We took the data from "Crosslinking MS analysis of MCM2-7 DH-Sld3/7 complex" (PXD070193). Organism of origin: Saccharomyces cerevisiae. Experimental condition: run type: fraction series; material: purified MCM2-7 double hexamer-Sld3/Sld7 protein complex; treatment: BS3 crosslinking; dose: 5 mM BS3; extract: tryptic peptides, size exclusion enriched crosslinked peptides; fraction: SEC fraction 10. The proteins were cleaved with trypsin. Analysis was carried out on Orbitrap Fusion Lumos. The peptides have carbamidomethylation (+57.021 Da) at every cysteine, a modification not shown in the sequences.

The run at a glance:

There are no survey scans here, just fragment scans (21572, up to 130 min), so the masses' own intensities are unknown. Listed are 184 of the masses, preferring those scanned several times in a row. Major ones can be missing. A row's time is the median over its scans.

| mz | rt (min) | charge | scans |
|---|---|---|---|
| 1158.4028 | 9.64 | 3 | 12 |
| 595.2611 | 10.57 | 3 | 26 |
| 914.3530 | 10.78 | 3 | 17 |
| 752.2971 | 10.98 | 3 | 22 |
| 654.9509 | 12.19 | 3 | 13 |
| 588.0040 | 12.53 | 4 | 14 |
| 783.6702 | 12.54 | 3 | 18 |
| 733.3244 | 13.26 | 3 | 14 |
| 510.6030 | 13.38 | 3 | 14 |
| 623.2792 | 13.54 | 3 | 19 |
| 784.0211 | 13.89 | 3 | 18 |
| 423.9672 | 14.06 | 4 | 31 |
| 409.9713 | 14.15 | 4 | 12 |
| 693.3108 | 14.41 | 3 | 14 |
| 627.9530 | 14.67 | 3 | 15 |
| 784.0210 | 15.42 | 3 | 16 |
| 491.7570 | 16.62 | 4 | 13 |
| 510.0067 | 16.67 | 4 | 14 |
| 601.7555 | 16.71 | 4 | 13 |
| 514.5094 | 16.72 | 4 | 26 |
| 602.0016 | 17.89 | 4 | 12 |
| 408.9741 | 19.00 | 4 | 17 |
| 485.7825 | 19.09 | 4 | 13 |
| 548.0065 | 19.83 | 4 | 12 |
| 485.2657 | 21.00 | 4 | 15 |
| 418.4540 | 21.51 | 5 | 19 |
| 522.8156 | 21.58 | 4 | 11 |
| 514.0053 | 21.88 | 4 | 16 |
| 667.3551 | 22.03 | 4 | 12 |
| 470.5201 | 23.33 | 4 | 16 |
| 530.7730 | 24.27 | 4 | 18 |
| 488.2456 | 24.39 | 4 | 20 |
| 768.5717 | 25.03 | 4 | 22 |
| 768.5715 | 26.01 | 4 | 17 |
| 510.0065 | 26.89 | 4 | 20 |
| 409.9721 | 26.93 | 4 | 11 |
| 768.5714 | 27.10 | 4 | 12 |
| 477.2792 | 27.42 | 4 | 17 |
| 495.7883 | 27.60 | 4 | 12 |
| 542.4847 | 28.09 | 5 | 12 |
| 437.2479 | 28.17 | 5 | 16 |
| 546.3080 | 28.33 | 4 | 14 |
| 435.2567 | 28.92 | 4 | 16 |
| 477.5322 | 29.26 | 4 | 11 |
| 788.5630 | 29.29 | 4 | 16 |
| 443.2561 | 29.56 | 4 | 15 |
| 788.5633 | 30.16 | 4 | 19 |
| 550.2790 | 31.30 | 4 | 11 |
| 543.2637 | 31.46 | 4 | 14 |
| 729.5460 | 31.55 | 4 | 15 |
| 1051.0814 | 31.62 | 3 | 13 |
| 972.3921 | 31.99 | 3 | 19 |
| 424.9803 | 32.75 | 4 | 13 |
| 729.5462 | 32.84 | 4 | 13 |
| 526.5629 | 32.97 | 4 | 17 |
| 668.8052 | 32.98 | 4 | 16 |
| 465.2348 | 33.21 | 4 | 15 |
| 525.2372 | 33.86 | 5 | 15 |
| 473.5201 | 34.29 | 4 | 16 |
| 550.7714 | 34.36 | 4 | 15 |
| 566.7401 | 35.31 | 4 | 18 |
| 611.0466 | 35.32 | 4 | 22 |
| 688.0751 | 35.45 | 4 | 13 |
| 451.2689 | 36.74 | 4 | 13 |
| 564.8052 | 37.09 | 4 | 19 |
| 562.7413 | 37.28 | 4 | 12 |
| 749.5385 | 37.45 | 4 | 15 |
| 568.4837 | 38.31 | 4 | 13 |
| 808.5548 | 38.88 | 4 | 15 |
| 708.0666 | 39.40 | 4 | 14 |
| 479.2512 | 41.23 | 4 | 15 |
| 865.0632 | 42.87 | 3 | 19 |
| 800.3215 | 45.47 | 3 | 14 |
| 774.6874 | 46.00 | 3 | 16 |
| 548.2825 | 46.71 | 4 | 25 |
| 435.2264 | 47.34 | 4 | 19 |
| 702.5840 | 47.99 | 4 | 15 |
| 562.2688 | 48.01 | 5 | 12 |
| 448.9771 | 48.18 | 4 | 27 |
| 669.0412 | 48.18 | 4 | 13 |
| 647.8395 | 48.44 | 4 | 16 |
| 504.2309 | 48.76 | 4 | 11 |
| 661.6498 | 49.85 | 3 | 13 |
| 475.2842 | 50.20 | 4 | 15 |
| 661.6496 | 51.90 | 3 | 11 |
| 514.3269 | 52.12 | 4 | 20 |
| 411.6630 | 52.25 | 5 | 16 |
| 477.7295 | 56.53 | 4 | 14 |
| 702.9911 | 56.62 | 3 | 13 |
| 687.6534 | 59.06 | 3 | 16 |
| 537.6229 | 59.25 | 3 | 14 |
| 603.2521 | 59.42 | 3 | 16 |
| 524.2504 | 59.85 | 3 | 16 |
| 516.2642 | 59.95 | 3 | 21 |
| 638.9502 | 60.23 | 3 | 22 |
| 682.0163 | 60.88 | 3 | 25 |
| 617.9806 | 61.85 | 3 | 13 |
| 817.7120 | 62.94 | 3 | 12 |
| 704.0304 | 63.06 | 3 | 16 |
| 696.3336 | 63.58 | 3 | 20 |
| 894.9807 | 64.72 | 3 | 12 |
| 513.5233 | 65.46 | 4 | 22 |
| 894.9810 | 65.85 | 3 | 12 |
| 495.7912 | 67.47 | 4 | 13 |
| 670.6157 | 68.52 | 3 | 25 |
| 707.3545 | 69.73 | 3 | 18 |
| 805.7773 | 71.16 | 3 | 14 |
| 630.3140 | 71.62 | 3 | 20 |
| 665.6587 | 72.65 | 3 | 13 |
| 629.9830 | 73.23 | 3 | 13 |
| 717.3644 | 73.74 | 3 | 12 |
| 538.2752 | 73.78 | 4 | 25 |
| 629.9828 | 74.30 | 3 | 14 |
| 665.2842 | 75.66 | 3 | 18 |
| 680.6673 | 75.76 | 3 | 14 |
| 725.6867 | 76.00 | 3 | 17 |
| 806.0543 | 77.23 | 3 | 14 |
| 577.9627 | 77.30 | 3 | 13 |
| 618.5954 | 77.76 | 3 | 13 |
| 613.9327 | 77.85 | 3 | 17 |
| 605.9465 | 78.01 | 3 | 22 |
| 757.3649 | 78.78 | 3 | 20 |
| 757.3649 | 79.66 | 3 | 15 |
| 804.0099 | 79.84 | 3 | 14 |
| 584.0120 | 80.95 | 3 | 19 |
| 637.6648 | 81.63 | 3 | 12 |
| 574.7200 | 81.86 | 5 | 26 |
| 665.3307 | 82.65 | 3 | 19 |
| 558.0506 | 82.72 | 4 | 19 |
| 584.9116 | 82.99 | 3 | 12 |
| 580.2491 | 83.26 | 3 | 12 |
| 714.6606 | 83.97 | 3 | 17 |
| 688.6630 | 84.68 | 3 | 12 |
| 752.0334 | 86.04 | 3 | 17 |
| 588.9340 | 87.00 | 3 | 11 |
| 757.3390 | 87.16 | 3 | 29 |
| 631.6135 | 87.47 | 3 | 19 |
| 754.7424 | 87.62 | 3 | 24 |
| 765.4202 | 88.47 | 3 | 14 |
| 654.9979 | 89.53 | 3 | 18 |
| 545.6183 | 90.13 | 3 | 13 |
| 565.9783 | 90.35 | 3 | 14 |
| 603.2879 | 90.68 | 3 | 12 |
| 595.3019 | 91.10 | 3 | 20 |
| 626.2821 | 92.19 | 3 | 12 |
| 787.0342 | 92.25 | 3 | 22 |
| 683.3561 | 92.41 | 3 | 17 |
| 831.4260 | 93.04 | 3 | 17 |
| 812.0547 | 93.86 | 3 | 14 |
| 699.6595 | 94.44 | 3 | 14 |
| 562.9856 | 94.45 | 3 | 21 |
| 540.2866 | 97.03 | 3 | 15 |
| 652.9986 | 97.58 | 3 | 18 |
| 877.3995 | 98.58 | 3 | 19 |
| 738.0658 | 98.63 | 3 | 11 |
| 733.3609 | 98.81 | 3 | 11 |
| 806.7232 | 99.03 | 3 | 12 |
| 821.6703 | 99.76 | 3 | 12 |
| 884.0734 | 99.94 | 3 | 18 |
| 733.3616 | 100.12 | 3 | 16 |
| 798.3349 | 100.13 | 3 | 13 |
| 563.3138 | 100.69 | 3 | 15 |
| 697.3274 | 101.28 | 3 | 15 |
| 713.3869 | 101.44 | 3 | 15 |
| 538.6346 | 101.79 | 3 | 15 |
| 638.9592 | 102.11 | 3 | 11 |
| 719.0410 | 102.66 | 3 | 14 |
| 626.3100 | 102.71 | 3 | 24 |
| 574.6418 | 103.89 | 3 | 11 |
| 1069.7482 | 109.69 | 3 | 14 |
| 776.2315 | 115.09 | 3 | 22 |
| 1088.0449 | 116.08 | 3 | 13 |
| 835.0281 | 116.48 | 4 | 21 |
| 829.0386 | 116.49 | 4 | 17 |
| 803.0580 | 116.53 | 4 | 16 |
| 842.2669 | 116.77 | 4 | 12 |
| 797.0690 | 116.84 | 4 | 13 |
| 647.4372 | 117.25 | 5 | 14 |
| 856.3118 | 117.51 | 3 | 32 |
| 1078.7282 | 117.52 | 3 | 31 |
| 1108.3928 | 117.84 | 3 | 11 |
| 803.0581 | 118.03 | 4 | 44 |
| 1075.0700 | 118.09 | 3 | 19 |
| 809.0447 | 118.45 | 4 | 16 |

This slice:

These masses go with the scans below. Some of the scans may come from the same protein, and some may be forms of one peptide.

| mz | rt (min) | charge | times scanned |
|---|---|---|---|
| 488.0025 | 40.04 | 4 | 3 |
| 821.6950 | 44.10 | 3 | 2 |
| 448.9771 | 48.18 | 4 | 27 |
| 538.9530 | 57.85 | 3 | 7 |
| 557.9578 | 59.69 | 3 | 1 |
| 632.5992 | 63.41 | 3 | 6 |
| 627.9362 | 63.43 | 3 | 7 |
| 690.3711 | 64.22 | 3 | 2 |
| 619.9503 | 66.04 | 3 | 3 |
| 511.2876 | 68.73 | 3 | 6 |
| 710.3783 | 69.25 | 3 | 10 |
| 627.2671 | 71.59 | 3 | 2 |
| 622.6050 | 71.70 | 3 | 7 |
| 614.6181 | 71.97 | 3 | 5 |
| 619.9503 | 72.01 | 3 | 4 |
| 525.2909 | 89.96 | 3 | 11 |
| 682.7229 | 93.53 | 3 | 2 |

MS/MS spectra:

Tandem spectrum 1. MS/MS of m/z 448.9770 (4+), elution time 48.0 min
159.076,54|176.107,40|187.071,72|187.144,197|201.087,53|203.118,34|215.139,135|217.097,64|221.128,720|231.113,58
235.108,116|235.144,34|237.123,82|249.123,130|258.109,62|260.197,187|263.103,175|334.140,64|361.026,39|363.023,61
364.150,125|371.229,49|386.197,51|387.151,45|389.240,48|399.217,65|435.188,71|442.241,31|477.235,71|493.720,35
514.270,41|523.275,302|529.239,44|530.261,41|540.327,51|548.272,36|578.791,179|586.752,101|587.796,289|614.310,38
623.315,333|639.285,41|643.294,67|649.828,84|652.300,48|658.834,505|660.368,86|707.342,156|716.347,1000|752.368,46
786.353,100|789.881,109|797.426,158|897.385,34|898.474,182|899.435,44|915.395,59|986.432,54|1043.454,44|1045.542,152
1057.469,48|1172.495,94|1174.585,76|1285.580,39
Candidate sequences:
  ITFDAAEFTHRDELK	0.99
Protein: Mitochondrial morphogenesis protein SLD7 (SLD7, Q08457)
Assignments: 159.076: int DA-CO | 187.071: int DA | 187.144: a2 | 201.087: int AE | 215.139: b2 | 221.128: int TF-CO | 231.113: int TF-H2O | 235.108: int FD-CO | 249.123: int TF | 258.109: int DAA | 260.197: y2 | 263.103: int FD | 334.140: int FDA | 364.150: int TFD | 371.229: y3-H2O | 387.151: int DAAE | 389.240: y3 | 399.217: y6²⁺ | 435.188: int TFDA | 477.235: b4 | 514.270: y8-H2O²⁺ | 523.275: y8²⁺ | 530.261: b5-H2O | 548.272: b5 | 578.791: y9-H2O²⁺ | 587.796: y9²⁺ | 614.310: y10-H2O²⁺ | 623.315: y10²⁺ | 649.828: y11-H2O²⁺ | 658.834: y11²⁺ | 660.368: y5 | 707.342: y12-H2O²⁺ | 716.347: y12²⁺ | 789.881: y13²⁺ | 797.426: y6 | 898.474: y7 | 1045.542: y8 | 1174.585: y9

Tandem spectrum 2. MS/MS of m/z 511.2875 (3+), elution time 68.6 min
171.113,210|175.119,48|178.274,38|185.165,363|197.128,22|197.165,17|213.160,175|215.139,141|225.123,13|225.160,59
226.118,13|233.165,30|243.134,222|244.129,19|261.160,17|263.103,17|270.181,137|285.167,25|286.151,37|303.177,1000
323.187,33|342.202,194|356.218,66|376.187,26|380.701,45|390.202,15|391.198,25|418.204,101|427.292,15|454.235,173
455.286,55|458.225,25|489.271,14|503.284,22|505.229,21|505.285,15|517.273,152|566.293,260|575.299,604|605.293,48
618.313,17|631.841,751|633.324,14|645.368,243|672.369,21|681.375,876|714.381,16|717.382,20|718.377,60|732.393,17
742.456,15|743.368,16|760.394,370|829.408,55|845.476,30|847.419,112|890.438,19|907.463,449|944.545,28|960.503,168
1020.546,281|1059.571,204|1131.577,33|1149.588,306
Candidate sequences:
  GIVIELFDKVDQR	0.99
Protein: Mitochondrial morphogenesis protein SLD7 (SLD7, Q08457)
Assignments: 171.113: b2 | 175.119: y1 | 185.165: int IV-CO | 213.160: int IV | 215.139: int IE-CO | 225.123: int IE-H2O | 233.165: int LF-CO | 243.134: int IE | 244.129: int DK | 261.160: int LF | 263.103: int FD | 270.181: b3 | 285.167: y2-H2O | 286.151: y2-NH3 | 303.177: y2 | 323.187: y5²⁺ | 342.202: int VIE | 356.218: int IEL | 376.187: int LFD | 380.701: y6²⁺ | 390.202: int ELF | 391.198: int FDK | 418.204: y3 | 454.235: y7²⁺ | 455.286: int IVIE | 458.225: int DKVD | 503.284: int IELF | 505.229: int ELFD | 505.285: parent-H2O³⁺ | 517.273: y4 | 566.293: y9-H2O²⁺ | 575.299: y9²⁺ | 631.841: y10²⁺ | 645.368: y5 | 672.369: y11-H2O²⁺ | 681.375: y11²⁺ | 743.368: y6-NH3 | 760.394: y6 | 890.438: y7-NH3 | 907.463: y7 | 1020.546: y8 | 1131.577: y9-H2O | 1149.588: y9

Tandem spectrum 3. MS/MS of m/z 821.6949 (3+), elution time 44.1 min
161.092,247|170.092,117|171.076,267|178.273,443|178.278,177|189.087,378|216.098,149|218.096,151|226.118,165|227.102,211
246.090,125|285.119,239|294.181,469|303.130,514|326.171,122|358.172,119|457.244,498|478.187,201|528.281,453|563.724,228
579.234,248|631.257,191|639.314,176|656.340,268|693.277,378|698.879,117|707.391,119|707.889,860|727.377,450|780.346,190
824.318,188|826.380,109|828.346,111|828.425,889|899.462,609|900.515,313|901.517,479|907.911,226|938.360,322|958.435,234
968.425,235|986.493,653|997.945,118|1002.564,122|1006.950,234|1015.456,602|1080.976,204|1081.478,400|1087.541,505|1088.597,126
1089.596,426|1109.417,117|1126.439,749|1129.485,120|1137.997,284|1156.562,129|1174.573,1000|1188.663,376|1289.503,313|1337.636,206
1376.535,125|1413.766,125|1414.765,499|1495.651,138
Candidate sequences:
  STNM[Oxidation]NT[Dehydrated]YRCYSTSATAQAYFK	0.85
Protein: Mitochondrial morphogenesis protein SLD7 (SLD7, Q08457)
Assignments: 161.092: a2 | 171.076: b2-H2O | 189.087: b2 | 216.098: int TN | 285.119: b3-H2O | 294.181: y2 | 303.130: b3 | 457.244: y3 | 528.281: y4 | 563.724: b9²⁺ | 639.314: y5-NH3 | 656.340: y5 | 727.377: y6 | 828.425: y7 | 899.462: y8 | 986.493: y9 | 1080.976: y18²⁺ | 1081.478: y18²⁺+i | 1087.541: y10 | 1109.417: b9-NH3 | 1126.439: b9 | 1129.485: y19-NH3²⁺ | 1137.997: y19²⁺ | 1156.562: y11-H2O | 1174.573: y11 | 1289.503: b10 | 1337.636: y12 | 1376.535: b11

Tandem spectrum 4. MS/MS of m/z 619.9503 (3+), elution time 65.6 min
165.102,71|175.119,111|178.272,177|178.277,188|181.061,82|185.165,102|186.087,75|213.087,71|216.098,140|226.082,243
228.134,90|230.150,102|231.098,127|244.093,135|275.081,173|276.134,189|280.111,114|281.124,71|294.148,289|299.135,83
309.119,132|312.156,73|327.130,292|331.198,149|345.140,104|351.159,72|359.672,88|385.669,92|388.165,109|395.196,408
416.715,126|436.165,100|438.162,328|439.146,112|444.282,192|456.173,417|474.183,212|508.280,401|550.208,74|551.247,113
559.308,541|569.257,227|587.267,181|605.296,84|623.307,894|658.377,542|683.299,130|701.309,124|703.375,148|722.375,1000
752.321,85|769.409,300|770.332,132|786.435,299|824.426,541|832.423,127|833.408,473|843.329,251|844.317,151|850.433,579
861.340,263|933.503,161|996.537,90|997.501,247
Candidate sequences:
  ENTELNCFQVDLTM[Oxidation]K	0.99
Protein: Mitochondrial morphogenesis protein SLD7 (SLD7, Q08457)
Assignments: 213.087: int TE-H2O | 216.098: a2 | 226.082: b2-H2O | 228.134: int LN | 230.150: y2-CH4SO | 231.098: int TE | 244.093: b2 | 275.081: int NC | 276.134: int FQ | 294.148: y2 | 312.156: y5²⁺ | 327.130: b3-H2O | 331.198: y3-CH4SO | 345.140: b3 | 388.165: int LNC | 395.196: y3 | 416.715: y7-H2O²⁺ | 436.165: int CFQ | 444.282: y4-CH4SO | 456.173: b4-H2O | 474.183: b4 | 508.280: y4 | 550.208: int NCFQ | 559.308: y5-CH4SO | 569.257: b5-H2O | 587.267: b5 | 605.296: y5-H2O | 623.307: y5 | 658.377: y6-CH4SO | 683.299: b6-H2O | 701.309: b6 | 722.375: y6 | 786.435: y7-CH4SO | 832.423: y7-H2O | 833.408: y7-NH3 | 843.329: b7-H2O | 844.317: b7-NH3 | 850.433: y7 | 861.340: b7 | 933.503: y8-CH4SO | 997.501: y8

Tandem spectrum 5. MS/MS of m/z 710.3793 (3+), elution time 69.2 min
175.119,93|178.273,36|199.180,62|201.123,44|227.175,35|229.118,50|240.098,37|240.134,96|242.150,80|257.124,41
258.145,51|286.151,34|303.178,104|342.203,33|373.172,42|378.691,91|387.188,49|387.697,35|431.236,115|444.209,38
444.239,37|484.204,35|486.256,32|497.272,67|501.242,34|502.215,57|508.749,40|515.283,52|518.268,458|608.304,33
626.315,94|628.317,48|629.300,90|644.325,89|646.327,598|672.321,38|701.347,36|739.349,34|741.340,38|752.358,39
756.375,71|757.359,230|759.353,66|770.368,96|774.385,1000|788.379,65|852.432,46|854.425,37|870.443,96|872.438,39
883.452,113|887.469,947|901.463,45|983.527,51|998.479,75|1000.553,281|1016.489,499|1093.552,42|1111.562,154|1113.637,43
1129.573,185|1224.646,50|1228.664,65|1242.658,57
Candidate sequences:
  ASVSK[Acetyl]EGSIDIIIQQSQQR	0.80
Protein: Mitochondrial morphogenesis protein SLD7 (SLD7, Q08457), if the peptide is right
Assignments: 175.119: y1 | 199.180: int II-CO | 201.123: int SI | 227.175: int II | 229.118: int ID | 240.134: b3-H2O | 242.150: int IQ | 257.124: int QQ | 258.145: b3 | 286.151: y2-NH3 | 303.178: y2 | 342.203: int IDI | 373.172: int GSID | 378.691: y6-H2O²⁺ | 387.188: int SK[Acetyl]E | 387.697: y6²⁺ | 431.236: y3 | 444.209: int SK[Acetyl]EG | 444.239: y7²⁺ | 486.256: int VSK[Acetyl]E | 497.272: b5-H2O | 501.242: y4-NH3 | 508.749: b10²⁺ | 515.283: b5 | 518.268: y4 | 626.315: b6-H2O | 628.317: y5-H2O | 629.300: y5-NH3 | 644.325: b6 | 646.327: y5 | 701.347: b7 | 756.375: y6-H2O | 757.359: y6-NH3 | 770.368: b8-H2O | 774.385: y6 | 788.379: b8 | 870.443: y7-NH3 | 883.452: b9-H2O | 887.469: y7 | 901.463: b9 | 983.527: y8-NH3 | 998.479: b10-H2O | 1000.553: y8 | 1016.489: b10 | 1111.562: b11-H2O | 1113.637: y9 | 1129.573: b11 | 1224.646: b12-H2O | 1228.664: y10 | 1242.658: b12

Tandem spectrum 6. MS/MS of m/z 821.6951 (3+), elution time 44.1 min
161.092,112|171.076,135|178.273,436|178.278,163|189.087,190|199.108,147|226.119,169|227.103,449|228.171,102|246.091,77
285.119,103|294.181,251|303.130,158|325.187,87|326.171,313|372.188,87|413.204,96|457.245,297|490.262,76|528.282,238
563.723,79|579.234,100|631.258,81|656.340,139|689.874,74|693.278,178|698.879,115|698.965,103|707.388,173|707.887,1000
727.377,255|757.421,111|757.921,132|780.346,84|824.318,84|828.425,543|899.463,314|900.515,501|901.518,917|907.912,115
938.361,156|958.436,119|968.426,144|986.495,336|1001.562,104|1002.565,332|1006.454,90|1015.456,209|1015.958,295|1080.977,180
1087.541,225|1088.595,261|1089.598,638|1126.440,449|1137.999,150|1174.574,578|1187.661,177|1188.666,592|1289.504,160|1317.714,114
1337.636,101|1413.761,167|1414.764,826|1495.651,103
The same precursor as scan 3 and at about the same time. Shared peaks include scan 3's y7, y8, y9, y10, y11, y12, y18²⁺ and y19²⁺.
Candidate sequences:
  STNM[Oxidation]NT[Dehydrated]YRCYSTSATAQAYFK	0.85
Protein: Mitochondrial morphogenesis protein SLD7 (SLD7, Q08457)
Assignments: 161.092: a2 | 171.076: b2-H2O | 189.087: b2 | 285.119: b3-H2O | 294.181: y2 | 303.130: b3 | 372.188: int ATAQ | 457.245: y3 | 528.282: y4 | 563.723: b9²⁺ | 656.340: y5 | 727.377: y6 | 828.425: y7 | 899.463: y8 | 986.495: y9 | 1080.977: y18²⁺ | 1087.541: y10 | 1126.440: b9 | 1137.999: y19²⁺ | 1174.574: y11 | 1289.504: b10 | 1337.636: y12

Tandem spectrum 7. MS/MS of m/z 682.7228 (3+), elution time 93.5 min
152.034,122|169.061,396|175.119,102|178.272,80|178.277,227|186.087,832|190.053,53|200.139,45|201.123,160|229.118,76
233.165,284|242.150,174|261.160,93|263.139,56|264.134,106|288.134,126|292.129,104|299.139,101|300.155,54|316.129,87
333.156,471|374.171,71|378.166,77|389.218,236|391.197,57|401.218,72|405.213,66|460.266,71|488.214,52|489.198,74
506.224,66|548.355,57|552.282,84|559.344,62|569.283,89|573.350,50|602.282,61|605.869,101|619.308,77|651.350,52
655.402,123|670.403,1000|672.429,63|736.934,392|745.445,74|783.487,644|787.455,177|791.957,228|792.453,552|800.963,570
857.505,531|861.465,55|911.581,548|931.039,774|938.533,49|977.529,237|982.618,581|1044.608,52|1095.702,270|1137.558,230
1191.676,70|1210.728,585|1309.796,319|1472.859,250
Candidate sequences:
  GQFIQYVDLAKLPLWVR	0.99
Protein: Mitochondrial morphogenesis protein SLD7 (SLD7, Q08457)
Assignments: 169.061: b2-NH3 | 175.119: y1 | 186.087: b2 | 200.139: int AK | 201.123: int DL-CO | 229.118: int DL | 233.165: int FI-CO | 242.150: int IQ | 261.160: int FI | 263.139: int YV | 264.134: int QY-CO | 292.129: int QY | 300.155: int DLA | 316.129: b3-NH3 | 333.156: b3 | 378.166: int YVD | 389.218: int QFI | 391.197: int QYV | 405.213: int IQY | 460.266: y3 | 506.224: int QYVD | 548.355: y9²⁺ | 552.282: int FIQY | 573.350: y4 | 605.869: y10²⁺ | 655.402: y11²⁺ | 670.403: y5 | 736.934: y12²⁺ | 783.487: y6 | 791.957: y13-H2O²⁺ | 792.453: y13-NH3²⁺ | 800.963: y13²⁺ | 857.505: y14²⁺ | 911.581: y7 | 931.039: y15²⁺ | 982.618: y8 | 1095.702: y9 | 1210.728: y10 | 1309.796: y11 | 1472.859: y12

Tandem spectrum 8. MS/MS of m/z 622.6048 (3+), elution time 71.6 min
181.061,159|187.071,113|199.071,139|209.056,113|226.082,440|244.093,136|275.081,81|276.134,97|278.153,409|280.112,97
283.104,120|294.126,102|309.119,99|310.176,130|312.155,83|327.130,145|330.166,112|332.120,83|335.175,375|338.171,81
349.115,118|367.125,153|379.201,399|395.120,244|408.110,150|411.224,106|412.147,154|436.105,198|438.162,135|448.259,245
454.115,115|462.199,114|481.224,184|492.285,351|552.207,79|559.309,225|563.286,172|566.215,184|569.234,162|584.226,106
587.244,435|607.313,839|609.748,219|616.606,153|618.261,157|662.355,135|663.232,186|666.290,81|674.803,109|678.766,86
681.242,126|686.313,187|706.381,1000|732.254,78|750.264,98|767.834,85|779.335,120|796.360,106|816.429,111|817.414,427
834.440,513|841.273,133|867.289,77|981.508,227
Candidate sequences:
  ENTELNCFQVDLTMK plus an aluminium ion in place of three protons (+23.958 Da), site not determined	0.90
Protein: Mitochondrial morphogenesis protein SLD7 (SLD7, Q08457)
Assignments: 226.082: b2-H2O | 244.093: b2 | 275.081: int NC | 276.134: int FQ | 278.153: y2 | 312.155: int DLT-H2O | 327.130: b3-H2O | 330.166: int DLT | 379.201: y3 | 492.285: y4 | 607.313: y5 | 616.606: parent-H2O³⁺ | 706.381: y6 | 816.429: y7-H2O | 817.414: y7-NH3 | 834.440: y7 | 867.289: b7-H2O | 981.508: y8

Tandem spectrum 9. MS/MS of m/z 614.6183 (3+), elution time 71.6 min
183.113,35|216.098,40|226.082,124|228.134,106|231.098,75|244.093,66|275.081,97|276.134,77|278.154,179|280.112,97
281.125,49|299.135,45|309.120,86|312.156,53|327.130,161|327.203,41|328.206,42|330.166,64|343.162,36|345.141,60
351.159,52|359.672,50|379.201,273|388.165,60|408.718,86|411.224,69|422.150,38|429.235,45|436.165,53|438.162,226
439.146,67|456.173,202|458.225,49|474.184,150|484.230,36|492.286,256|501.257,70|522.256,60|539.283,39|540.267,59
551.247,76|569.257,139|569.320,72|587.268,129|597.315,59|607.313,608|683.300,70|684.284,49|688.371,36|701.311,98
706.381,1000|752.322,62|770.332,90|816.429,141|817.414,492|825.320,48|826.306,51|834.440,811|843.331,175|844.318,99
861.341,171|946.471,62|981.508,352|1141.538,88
Against scan 4, the neutral mass is about 16.00 Da lighter. Recurring here: scan 4's b2, b3, b4, b5, b6 and b7. Shifted by that mass: scan 4's y2 to 278.154, y3 to 379.201, y4 to 492.286, y5 to 607.313, y6 to 706.381.
Candidate sequences:
  ENTELNCFQVDLTMK	0.99
Protein: Mitochondrial morphogenesis protein SLD7 (SLD7, Q08457)
Assignments: 216.098: a2 | 226.082: b2-H2O | 228.134: int LN | 231.098: int TE | 244.093: b2 | 275.081: int NC | 276.134: int FQ | 278.154: y2 | 312.156: int DLT-H2O | 327.130: b3-H2O | 330.166: int DLT | 343.162: int QVD | 345.141: b3 | 379.201: y3 | 388.165: int LNC | 408.718: y7-H2O²⁺ | 422.150: int NCF | 429.235: int VDLT | 436.165: int CFQ | 456.173: b4-H2O | 458.225: int NTEL | 474.184: b4 | 492.286: y4 | 569.257: b5-H2O | 587.268: b5 | 607.313: y5 | 683.300: b6-H2O | 684.284: b6-NH3 | 688.371: y6-H2O | 701.311: b6 | 706.381: y6 | 816.429: y7-H2O | 817.414: y7-NH3 | 834.440: y7 | 843.331: b7-H2O | 844.318: b7-NH3 | 861.341: b7 | 981.508: y8 | 1141.538: y9

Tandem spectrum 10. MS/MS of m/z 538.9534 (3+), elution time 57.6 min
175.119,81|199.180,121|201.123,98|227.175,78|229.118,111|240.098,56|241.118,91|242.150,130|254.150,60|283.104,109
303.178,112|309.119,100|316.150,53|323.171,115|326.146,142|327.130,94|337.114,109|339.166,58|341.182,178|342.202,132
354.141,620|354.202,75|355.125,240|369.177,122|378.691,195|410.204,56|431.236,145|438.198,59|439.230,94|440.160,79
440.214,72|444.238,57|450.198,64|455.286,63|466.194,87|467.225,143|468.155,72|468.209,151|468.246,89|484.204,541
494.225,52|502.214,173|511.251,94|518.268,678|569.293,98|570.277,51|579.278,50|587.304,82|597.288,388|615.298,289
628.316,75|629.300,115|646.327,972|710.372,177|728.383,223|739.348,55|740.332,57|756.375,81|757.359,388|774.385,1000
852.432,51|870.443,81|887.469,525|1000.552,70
Candidate sequences:
  EGSIDIIIQQSQQR	0.99
Protein: Mitochondrial morphogenesis protein SLD7 (SLD7, Q08457)
Assignments: 175.119: y1 | 199.180: int II-CO | 201.123: int SI | 227.175: int II | 229.118: int ID | 242.150: int IQ | 303.178: y2 | 316.150: int SID | 342.202: int IDI | 369.177: b4-H2O | 378.691: y6-H2O²⁺ | 431.236: y3 | 444.238: y7²⁺ | 455.286: int IDII | 484.204: b5-H2O | 502.214: b5 | 518.268: y4 | 587.304: a6 | 597.288: b6-H2O | 615.298: b6 | 628.316: y5-H2O | 629.300: y5-NH3 | 646.327: y5 | 710.372: b7-H2O | 728.383: b7 | 756.375: y6-H2O | 757.359: y6-NH3 | 774.385: y6 | 870.443: y7-NH3 | 887.469: y7 | 1000.552: y8

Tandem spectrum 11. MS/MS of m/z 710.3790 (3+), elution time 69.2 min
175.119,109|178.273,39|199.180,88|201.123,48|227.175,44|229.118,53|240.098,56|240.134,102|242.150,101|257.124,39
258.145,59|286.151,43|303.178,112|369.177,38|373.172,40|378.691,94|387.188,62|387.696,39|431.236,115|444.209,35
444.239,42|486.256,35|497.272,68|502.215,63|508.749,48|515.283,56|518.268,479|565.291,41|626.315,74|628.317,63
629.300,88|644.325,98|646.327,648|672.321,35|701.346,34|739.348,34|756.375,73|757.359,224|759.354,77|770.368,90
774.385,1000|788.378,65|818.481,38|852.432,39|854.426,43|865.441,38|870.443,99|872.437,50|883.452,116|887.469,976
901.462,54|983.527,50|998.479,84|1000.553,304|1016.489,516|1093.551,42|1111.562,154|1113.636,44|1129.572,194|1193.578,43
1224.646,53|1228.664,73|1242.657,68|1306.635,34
Candidate sequences:
  ASVSK[Acetyl]EGSIDIIIQQSQQR	0.35
Protein: Mitochondrial morphogenesis protein SLD7 (SLD7, Q08457), if the peptide is right
Assignments: 175.119: y1 | 199.180: int II-CO | 201.123: int SI | 227.175: int II | 229.118: int ID | 240.134: b3-H2O | 242.150: int IQ | 257.124: int QQ | 258.145: b3 | 286.151: y2-NH3 | 303.178: y2 | 369.177: int SK[Acetyl]E-H2O | 373.172: int GSID | 378.691: y6-H2O²⁺ | 387.188: int SK[Acetyl]E | 387.696: y6²⁺ | 431.236: y3 | 444.209: int SK[Acetyl]EG | 444.239: y7²⁺ | 486.256: int VSK[Acetyl]E | 497.272: b5-H2O | 508.749: b10²⁺ | 515.283: b5 | 518.268: y4 | 565.291: b11²⁺ | 626.315: b6-H2O | 628.317: y5-H2O | 629.300: y5-NH3 | 644.325: b6 | 646.327: y5 | 701.346: b7 | 756.375: y6-H2O | 757.359: y6-NH3 | 770.368: b8-H2O | 774.385: y6 | 788.378: b8 | 870.443: y7-NH3 | 883.452: b9-H2O | 887.469: y7 | 901.462: b9 | 983.527: y8-NH3 | 998.479: b10-H2O | 1000.553: y8 | 1016.489: b10 | 1111.562: b11-H2O | 1113.636: y9 | 1129.572: b11 | 1224.646: b12-H2O | 1228.664: y10 | 1242.657: b12

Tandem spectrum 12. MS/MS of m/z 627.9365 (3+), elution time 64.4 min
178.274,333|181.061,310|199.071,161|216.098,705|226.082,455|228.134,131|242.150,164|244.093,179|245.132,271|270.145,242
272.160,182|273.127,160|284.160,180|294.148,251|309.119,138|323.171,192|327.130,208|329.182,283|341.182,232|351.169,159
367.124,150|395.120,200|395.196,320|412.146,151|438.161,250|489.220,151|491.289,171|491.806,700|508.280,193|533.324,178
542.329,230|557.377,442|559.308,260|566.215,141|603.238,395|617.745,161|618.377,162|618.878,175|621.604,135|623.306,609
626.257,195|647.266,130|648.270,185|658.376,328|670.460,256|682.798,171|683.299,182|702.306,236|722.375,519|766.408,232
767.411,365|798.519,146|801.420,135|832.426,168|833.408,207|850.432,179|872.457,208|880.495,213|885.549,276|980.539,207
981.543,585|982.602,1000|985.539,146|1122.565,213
Candidate sequences: unknown

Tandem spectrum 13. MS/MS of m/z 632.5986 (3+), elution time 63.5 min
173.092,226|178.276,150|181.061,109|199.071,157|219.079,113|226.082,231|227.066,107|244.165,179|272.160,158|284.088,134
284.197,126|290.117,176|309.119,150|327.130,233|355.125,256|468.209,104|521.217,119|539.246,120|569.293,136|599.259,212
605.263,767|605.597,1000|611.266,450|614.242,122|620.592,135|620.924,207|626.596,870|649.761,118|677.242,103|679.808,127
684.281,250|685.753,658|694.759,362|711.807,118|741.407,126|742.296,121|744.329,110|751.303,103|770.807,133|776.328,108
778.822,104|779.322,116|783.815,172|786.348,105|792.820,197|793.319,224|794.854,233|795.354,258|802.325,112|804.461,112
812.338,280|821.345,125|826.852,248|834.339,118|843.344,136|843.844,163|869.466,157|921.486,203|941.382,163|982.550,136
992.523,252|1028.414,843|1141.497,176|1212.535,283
Candidate sequences:
  ENTELNCFQVDLTM[Oxidation]K, carrying a calcium ion in place of two protons (+37.947 Da) at an undetermined site	0.40
Protein: Mitochondrial morphogenesis protein SLD7 (SLD7, Q08457), if the peptide is right
Assignments: 226.082: b2-H2O | 227.066: b2-NH3 | 327.130: b3-H2O | 611.266: parent-CH4SO³⁺ | 626.596: parent-H2O³⁺ | 679.808: y11-CH4SO²⁺ | 684.281: b6-NH3 | 711.807: y11²⁺ | 744.329: y12-CH4SO²⁺ | 776.328: y12²⁺ | 794.854: y13-CH4SO²⁺ | 795.354: y13-CH4SO²⁺+i | 826.852: y13²⁺ | 843.344: b7-H2O

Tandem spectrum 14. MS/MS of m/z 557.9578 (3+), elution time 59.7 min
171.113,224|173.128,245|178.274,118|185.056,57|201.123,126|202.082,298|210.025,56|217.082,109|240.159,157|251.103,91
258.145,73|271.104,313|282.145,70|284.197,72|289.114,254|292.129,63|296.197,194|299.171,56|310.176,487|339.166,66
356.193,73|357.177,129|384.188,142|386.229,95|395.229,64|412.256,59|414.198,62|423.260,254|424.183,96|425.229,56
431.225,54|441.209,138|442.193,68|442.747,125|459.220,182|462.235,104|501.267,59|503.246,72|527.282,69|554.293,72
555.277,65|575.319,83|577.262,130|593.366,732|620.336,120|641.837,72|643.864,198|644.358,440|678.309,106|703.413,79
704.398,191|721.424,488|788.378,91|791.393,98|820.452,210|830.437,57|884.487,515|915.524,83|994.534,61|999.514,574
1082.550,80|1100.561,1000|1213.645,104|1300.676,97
Candidate sequences:
  GISNSITDYQK[Acetyl]LYK	0.90
Protein: Mitochondrial morphogenesis protein SLD7 (SLD7, Q08457)
Assignments: 171.113: b2 | 173.128: int IS-CO | 201.123: int IS | 202.082: int SN | 217.082: int TD | 258.145: b3 | 271.104: int SNS-H2O | 284.197: int K[Acetyl]L | 289.114: int SNS | 292.129: int YQ | 299.171: int QK[Acetyl] | 310.176: y2 | 412.256: int QK[Acetyl]L | 423.260: y3 | 431.225: a5 | 441.209: b5-H2O | 442.193: b5-NH3 | 442.747: y6²⁺ | 459.220: b5 | 462.235: int YQK[Acetyl] | 554.293: b6-H2O | 555.277: b6-NH3 | 575.319: int YQK[Acetyl]L | 577.262: int DYQK[Acetyl] | 593.366: y4 | 641.837: y10-H2O²⁺ | 704.398: y5-NH3 | 721.424: y5 | 788.378: b8 | 884.487: y6 | 999.514: y7 | 1082.550: y8-H2O | 1100.561: y8 | 1213.645: y9 | 1300.676: y10

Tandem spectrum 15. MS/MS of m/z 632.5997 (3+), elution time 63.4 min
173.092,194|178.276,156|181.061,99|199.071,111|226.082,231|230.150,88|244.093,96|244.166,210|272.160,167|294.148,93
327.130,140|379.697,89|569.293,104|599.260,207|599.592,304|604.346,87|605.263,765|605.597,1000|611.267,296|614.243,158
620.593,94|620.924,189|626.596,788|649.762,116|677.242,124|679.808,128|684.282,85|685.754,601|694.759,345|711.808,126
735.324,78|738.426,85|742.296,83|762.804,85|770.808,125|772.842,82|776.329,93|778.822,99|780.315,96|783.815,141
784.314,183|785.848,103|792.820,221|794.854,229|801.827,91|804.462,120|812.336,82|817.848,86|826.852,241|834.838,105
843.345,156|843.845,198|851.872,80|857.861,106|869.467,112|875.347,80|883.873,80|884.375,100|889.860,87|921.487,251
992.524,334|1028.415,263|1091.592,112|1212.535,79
Candidate sequences:
  ENTELNCFQVDLTM[Oxidation]K + a calcium ion in place of two protons (+37.947 Da) (site open)	0.35
Protein: Mitochondrial morphogenesis protein SLD7 (SLD7, Q08457), if the peptide is right
Assignments: 226.082: b2-H2O | 230.150: y2-CH4SO | 244.093: b2 | 294.148: y2 | 327.130: b3-H2O | 611.267: parent-CH4SO³⁺ | 626.596: parent-H2O³⁺ | 776.329: y12²⁺ | 794.854: y13-CH4SO²⁺ | 817.848: y13-H2O²⁺ | 826.852: y13²⁺ | 851.872: y14-CH4SO²⁺ | 883.873: y14²⁺ | 884.375: y14²⁺+i

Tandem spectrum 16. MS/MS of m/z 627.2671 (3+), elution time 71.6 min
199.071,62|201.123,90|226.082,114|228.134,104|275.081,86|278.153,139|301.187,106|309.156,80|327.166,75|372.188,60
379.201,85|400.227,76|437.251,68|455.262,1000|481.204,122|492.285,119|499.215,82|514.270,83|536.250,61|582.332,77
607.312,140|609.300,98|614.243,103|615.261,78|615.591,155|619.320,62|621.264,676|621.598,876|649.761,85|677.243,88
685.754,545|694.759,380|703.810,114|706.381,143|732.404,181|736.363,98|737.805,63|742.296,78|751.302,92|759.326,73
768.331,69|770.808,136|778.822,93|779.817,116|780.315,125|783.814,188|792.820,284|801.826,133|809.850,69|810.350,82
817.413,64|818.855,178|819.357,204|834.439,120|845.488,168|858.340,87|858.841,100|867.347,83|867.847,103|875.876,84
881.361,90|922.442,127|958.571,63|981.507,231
Compared with scan 9, this peptide measures about 37.95 Da heavier. Shared peaks include that scan's y2, y3, y4, y5, y6, y7 and y8.
Candidate sequences:
  ENTELNCFQVDLTMK and a calcium ion in place of two protons (+37.947 Da), position not fixed by the fragments	0.90
Protein: Mitochondrial morphogenesis protein SLD7 (SLD7, Q08457)
Assignments: 226.082: b2-H2O | 278.153: y2 | 379.201: y3 | 492.285: y4 | 607.312: y5 | 621.264: parent-H2O³⁺ | 621.598: parent-NH3³⁺ | 706.381: y6 | 759.326: y12-H2O²⁺ | 768.331: y12²⁺ | 809.850: y13-H2O²⁺ | 810.350: y13-H2O²⁺+i | 817.413: y7-NH3 | 818.855: y13²⁺ | 819.357: y13²⁺+i | 834.439: y7 | 875.876: y14²⁺ | 981.507: y8

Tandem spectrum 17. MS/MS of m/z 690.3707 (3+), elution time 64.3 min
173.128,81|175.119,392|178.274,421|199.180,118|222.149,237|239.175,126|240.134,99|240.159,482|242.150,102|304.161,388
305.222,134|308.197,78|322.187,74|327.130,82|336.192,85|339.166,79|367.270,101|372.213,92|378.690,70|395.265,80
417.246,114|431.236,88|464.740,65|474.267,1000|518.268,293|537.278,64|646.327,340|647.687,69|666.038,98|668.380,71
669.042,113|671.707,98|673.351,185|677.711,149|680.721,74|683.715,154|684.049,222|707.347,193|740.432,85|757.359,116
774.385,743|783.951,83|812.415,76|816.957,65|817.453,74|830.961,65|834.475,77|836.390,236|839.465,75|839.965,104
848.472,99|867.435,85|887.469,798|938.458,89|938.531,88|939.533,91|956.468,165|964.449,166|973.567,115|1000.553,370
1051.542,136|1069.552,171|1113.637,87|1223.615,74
Candidate sequences:
  AS[Dehydrated]VSKEGSIDIIIQQSQQR	0.30
  ASVS[Dehydrated]KEGSIDIIIQQSQQR	0.20
  ASVSKEGS[Dehydrated]IDIIIQQSQQR	0.15
  ASVSKEGSID[Dehydrated]IIIQQSQQR	0.10
Localization is not certain.
Protein: Mitochondrial morphogenesis protein SLD7 (SLD7, Q08457), if the peptide is right
Assignments (first sequence): 175.119: y1 | 240.134: b3 | 378.690: y6-H2O²⁺ | 431.236: y3 | 518.268: y4 | 646.327: y5 | 757.359: y6-NH3 | 774.385: y6 | 887.469: y7 | 938.458: b10-H2O | 956.468: b10 | 1000.553: y8 | 1051.542: b11-H2O | 1069.552: b11 | 1113.637: y9

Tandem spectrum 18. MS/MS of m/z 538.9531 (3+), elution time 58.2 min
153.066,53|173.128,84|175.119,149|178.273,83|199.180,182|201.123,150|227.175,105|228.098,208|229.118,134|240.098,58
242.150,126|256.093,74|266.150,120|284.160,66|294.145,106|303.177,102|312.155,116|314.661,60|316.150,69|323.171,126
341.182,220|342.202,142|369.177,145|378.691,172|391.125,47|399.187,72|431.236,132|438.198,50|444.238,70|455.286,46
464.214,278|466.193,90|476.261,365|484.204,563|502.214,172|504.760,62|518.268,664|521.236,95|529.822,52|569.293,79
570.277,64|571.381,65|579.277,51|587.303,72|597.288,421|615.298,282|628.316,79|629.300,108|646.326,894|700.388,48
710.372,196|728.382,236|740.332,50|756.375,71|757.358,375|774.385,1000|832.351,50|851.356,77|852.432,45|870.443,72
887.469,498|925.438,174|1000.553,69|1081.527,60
Same precursor as scan 10. Shared peaks include scan 10's y2, y3, y4, y5, y6, y7, y7²⁺ and y8.
Candidate sequences:
  EGSIDIIIQQSQQR	0.99
Protein: Mitochondrial morphogenesis protein SLD7 (SLD7, Q08457)
Assignments: 173.128: int SI-CO | 175.119: y1 | 199.180: int II-CO | 201.123: int SI | 227.175: int II | 229.118: int ID | 242.150: int IQ | 256.093: b3-H2O | 303.177: y2 | 314.661: y5-H2O²⁺ | 316.150: int SID | 342.202: int IDI | 369.177: b4-H2O | 378.691: y6-H2O²⁺ | 431.236: y3 | 444.238: y7²⁺ | 455.286: int IDII | 484.204: b5-H2O | 502.214: b5 | 518.268: y4 | 587.303: a6 | 597.288: b6-H2O | 615.298: b6 | 628.316: y5-H2O | 629.300: y5-NH3 | 646.326: y5 | 700.388: a7 | 710.372: b7-H2O | 728.382: b7 | 756.375: y6-H2O | 757.358: y6-NH3 | 774.385: y6 | 870.443: y7-NH3 | 887.469: y7 | 1000.553: y8

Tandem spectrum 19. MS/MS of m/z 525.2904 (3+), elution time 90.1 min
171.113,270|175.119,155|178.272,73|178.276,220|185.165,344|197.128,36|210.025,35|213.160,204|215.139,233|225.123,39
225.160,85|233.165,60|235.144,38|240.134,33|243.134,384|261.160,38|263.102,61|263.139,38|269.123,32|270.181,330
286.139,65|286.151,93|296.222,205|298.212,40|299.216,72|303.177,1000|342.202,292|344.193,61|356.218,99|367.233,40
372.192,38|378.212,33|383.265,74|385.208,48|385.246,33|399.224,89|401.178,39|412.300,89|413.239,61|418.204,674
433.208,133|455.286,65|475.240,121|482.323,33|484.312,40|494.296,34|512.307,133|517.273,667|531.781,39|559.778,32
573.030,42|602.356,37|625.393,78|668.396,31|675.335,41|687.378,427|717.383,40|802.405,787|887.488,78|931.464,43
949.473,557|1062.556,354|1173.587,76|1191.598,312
Relative to scan 2, this peptide measures about 42.01 Da heavier. Shared peaks include that scan's b2, b3, y1, y2, y3 and y4. Moved by the same mass, divided by the ion's charge: that scan's y5 to 687.378, y5²⁺ to 344.193, y6 to 802.405, y7 to 949.473, y7²⁺ to 475.240.
Candidate sequences:
  GIVIELFDK[Acetyl]VDQR	0.90
Protein: Mitochondrial morphogenesis protein SLD7 (SLD7, Q08457)
Assignments: 171.113: b2 | 175.119: y1 | 185.165: int IV-CO | 213.160: int IV | 215.139: int IE-CO | 225.123: int IE-H2O | 233.165: int LF-CO | 243.134: int IE | 261.160: int LF | 263.102: int FD | 270.181: b3 | 286.139: int DK[Acetyl] | 286.151: y2-NH3 | 303.177: y2 | 342.202: int VIE | 344.193: y5²⁺ | 356.218: int IEL | 383.265: b4 | 385.208: int DK[Acetyl]V | 401.178: y3-NH3 | 418.204: y3 | 433.208: int FDK[Acetyl] | 455.286: int IVIE | 475.240: y7²⁺ | 484.312: a5 | 494.296: b5-H2O | 512.307: b5 | 517.273: y4 | 531.781: y8²⁺ | 625.393: b6 | 687.378: y5 | 802.405: y6 | 887.488: b8 | 931.464: y7-H2O | 949.473: y7 | 1062.556: y8 | 1173.587: y9-H2O | 1191.598: y9

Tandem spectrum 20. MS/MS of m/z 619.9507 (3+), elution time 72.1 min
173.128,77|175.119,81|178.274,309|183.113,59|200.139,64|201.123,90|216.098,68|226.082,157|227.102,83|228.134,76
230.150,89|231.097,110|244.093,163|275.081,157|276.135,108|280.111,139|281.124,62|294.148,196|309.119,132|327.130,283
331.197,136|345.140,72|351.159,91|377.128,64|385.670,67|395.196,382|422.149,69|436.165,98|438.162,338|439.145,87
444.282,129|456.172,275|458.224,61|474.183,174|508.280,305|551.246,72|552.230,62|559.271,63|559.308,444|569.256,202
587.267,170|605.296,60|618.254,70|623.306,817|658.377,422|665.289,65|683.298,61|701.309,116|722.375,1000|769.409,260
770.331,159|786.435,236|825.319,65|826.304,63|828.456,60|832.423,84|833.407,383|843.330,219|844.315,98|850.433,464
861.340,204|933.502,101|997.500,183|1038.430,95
The same precursor as scan 4, but 6 min later. The peaks in common include that scan's b7, y2, y3, y4, y5, y6, y7 and y8.
Candidate sequences:
  ENTELNCFQVDLTM[Oxidation]K	0.99
Protein: Mitochondrial morphogenesis protein SLD7 (SLD7, Q08457)
Assignments: 200.139: int LN-CO | 216.098: a2 | 226.082: b2-H2O | 228.134: int LN | 230.150: y2-CH4SO | 231.097: int TE | 244.093: b2 | 275.081: int NC | 276.135: int FQ | 294.148: y2 | 327.130: b3-H2O | 331.197: y3-CH4SO | 345.140: b3 | 395.196: y3 | 422.149: int NCF | 436.165: int CFQ | 444.282: y4-CH4SO | 456.172: b4-H2O | 458.224: int NTEL | 474.183: b4 | 508.280: y4 | 559.271: a5 | 559.308: y5-CH4SO | 569.256: b5-H2O | 587.267: b5 | 605.296: y5-H2O | 623.306: y5 | 658.377: y6-CH4SO | 683.298: b6-H2O | 701.309: b6 | 722.375: y6 | 786.435: y7-CH4SO | 832.423: y7-H2O | 833.407: y7-NH3 | 843.330: b7-H2O | 844.315: b7-NH3 | 850.433: y7 | 861.340: b7 | 933.502: y8-CH4SO | 997.500: y8

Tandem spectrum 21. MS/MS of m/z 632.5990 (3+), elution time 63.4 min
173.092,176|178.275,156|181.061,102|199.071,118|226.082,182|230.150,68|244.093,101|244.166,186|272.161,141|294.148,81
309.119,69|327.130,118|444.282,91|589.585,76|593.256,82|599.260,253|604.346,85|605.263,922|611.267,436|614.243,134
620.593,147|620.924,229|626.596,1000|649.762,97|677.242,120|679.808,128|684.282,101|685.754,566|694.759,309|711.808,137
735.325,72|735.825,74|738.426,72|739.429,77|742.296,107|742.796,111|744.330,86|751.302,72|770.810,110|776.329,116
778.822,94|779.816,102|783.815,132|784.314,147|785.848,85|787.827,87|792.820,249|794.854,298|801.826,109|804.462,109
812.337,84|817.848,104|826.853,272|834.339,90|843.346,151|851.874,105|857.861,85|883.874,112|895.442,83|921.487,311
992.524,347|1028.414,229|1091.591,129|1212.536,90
Candidate sequences:
  ENTELNCFQVDLTM[Oxidation]K and a calcium ion in place of two protons (+37.947 Da), position not fixed by the fragments	0.40
Protein: Mitochondrial morphogenesis protein SLD7 (SLD7, Q08457), if the peptide is right
Assignments: 226.082: b2-H2O | 230.150: y2-CH4SO | 244.093: b2 | 294.148: y2 | 327.130: b3-H2O | 444.282: y4-CH4SO | 589.585: y14³⁺ | 611.267: parent-CH4SO³⁺ | 626.596: parent-H2O³⁺ | 744.330: y12-CH4SO²⁺ | 776.329: y12²⁺ | 794.854: y13-CH4SO²⁺ | 817.848: y13-H2O²⁺ | 826.853: y13²⁺ | 851.874: y14-CH4SO²⁺ | 883.874: y14²⁺

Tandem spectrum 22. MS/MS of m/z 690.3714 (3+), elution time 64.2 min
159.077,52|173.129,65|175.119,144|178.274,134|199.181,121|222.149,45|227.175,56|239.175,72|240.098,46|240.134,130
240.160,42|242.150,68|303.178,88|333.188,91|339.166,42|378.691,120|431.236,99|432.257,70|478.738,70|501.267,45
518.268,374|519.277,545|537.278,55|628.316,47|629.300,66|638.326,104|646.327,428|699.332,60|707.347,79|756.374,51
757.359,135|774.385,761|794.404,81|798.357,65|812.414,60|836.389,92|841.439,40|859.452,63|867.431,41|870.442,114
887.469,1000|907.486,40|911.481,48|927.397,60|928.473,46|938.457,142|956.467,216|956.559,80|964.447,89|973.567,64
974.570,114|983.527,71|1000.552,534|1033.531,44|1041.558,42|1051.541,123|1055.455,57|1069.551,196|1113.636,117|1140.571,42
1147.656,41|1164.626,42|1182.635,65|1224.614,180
Against scan 10, the neutral mass is about 454.25 Da heavier. The peaks in common include scan 10's y1, y2, y3, y4, y5, y6, y7 and y8. Shifted by that mass: that scan's b5 to 956.467 (b10 here), b6 to 1069.551 (b11 here), b7 to 1182.635 (b12 here).
Candidate sequences:
  ASVSKEGSID[Dehydrated]IIIQQSQQR	0.60
  ASVS[Dehydrated]KEGSIDIIIQQSQQR	0.10
  ASVSKEGS[Dehydrated]IDIIIQQSQQR	0.10
Localization is not certain.
Protein: Mitochondrial morphogenesis protein SLD7 (SLD7, Q08457), if the peptide is right
Assignments (first sequence): 159.077: b2 | 175.119: y1 | 199.181: int II-CO | 227.175: int II | 240.134: b3-H2O | 242.150: int IQ | 303.178: y2 | 378.691: y6-H2O²⁺ | 431.236: y3 | 478.738: b10²⁺ | 518.268: y4 | 628.316: y5-H2O | 629.300: y5-NH3 | 646.327: y5 | 756.374: y6-H2O | 757.359: y6-NH3 | 774.385: y6 | 841.439: b9-H2O | 859.452: b9 | 870.442: y7-NH3 | 887.469: y7 | 928.473: a10 | 938.457: b10-H2O | 956.467: b10 | 983.527: y8-NH3 | 1000.552: y8 | 1041.558: a11 | 1051.541: b11-H2O | 1069.551: b11 | 1113.636: y9 | 1164.626: b12-H2O | 1182.635: b12

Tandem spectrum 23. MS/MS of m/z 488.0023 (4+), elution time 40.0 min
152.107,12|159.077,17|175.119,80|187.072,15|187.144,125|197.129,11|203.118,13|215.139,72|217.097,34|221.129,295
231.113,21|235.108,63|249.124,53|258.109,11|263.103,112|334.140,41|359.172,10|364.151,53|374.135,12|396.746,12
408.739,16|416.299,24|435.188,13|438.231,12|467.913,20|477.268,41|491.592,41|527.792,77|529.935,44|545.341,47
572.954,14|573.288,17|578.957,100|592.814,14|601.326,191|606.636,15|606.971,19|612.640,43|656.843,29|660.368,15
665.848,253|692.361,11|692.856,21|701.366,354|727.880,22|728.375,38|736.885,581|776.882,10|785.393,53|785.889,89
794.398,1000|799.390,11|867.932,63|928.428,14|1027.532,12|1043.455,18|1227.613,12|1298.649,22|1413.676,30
Relative to scan 1, this peptide measures about 156.10 Da heavier. Recurring here: scan 1's b2. Moved by the same mass, divided by the ion's charge: scan 1's y2 to 416.299 (y3 here), y3 to 545.341 (y4 here), y6²⁺ to 477.268 (y7²⁺ here), y8²⁺ to 601.326 (y9²⁺ here), y9²⁺ to 665.848 (y10²⁺ here).
Candidate sequences:
  ITFDAAEFTHRDELKR	0.99
Protein: Mitochondrial morphogenesis protein SLD7 (SLD7, Q08457)
Assignments: 159.077: int DA-CO | 175.119: y1 | 187.072: int DA | 187.144: a2 | 197.129: b2-H2O | 215.139: b2 | 221.129: int TF-CO | 231.113: int TF-H2O | 235.108: int FD-CO | 249.124: int TF | 258.109: int DAA | 263.103: int FD | 334.140: int FDA | 364.151: int TFD | 408.739: y6²⁺ | 416.299: y3 | 435.188: int TFDA | 467.913: y11³⁺ | 477.268: y7²⁺ | 491.592: y12³⁺ | 527.792: y8²⁺ | 529.935: y13³⁺ | 545.341: y4 | 578.957: y14³⁺ | 592.814: y9-NH3²⁺ | 601.326: y9²⁺ | 612.640: y15³⁺ | 656.843: y10-H2O²⁺ | 660.368: y5 | 665.848: y10²⁺ | 692.361: y11-H2O²⁺ | 692.856: y11-NH3²⁺ | 701.366: y11²⁺ | 727.880: y12-H2O²⁺ | 728.375: y12-NH3²⁺ | 736.885: y12²⁺ | 785.393: y13-H2O²⁺ | 785.889: y13-NH3²⁺ | 794.398: y13²⁺ | 867.932: y14²⁺

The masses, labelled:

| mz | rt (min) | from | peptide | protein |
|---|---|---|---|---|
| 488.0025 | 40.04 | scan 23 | ITFDAAEFTHRDELKR | SLD7 |
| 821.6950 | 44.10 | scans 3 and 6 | STNM[Oxidation]NT[Dehydrated]YRCYSTSATAQAYFK | SLD7 |
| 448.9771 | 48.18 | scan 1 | ITFDAAEFTHRDELK | SLD7 |
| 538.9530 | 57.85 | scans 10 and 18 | EGSIDIIIQQSQQR | SLD7 |
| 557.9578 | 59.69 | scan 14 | GISNSITDYQK[Acetyl]LYK | SLD7 |
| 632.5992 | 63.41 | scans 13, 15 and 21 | ENTELNCFQVDLTM[Oxidation]K + a calcium ion in place of two protons (+37.947 Da) (site open) (only a guess) | SLD7, if the peptide is right |
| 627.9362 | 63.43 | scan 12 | unknown | - |
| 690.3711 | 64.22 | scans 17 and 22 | ASVSKEGSID[Dehydrated]IIIQQSQQR (uncertain) | SLD7, if the peptide is right |
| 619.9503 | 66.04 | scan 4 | ENTELNCFQVDLTM[Oxidation]K | SLD7 |
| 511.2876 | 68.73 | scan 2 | GIVIELFDKVDQR | SLD7 |
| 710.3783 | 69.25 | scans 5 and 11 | ASVSK[Acetyl]EGSIDIIIQQSQQR (uncertain) | SLD7, if the peptide is right |
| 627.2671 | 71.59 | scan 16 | ENTELNCFQVDLTMK and a calcium ion in place of two protons (+37.947 Da), position not fixed by the fragments | SLD7 |
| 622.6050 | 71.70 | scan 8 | ENTELNCFQVDLTMK with an aluminium ion in place of three protons (+23.958 Da) (unlocalised) | SLD7 |
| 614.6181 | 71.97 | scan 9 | ENTELNCFQVDLTMK | SLD7 |
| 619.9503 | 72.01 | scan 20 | ENTELNCFQVDLTM[Oxidation]K | SLD7 |
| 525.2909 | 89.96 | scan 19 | GIVIELFDK[Acetyl]VDQR | SLD7 |
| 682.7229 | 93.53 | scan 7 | GQFIQYVDLAKLPLWVR | SLD7 |

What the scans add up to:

- Scans 1, 2, 3, 4, 6, 7, 8, 9, 10, 14, 16, 18, 19, 20 and 23: 8 peptides of Mitochondrial morphogenesis protein SLD7 (SLD7, Q08457). These scans cover residues 42-79, 88-100, 112-126, 150-163 and 200-229 of its 257 residues. Scans 5, 11, 13, 15, 17, 21 and 22 may belong here too.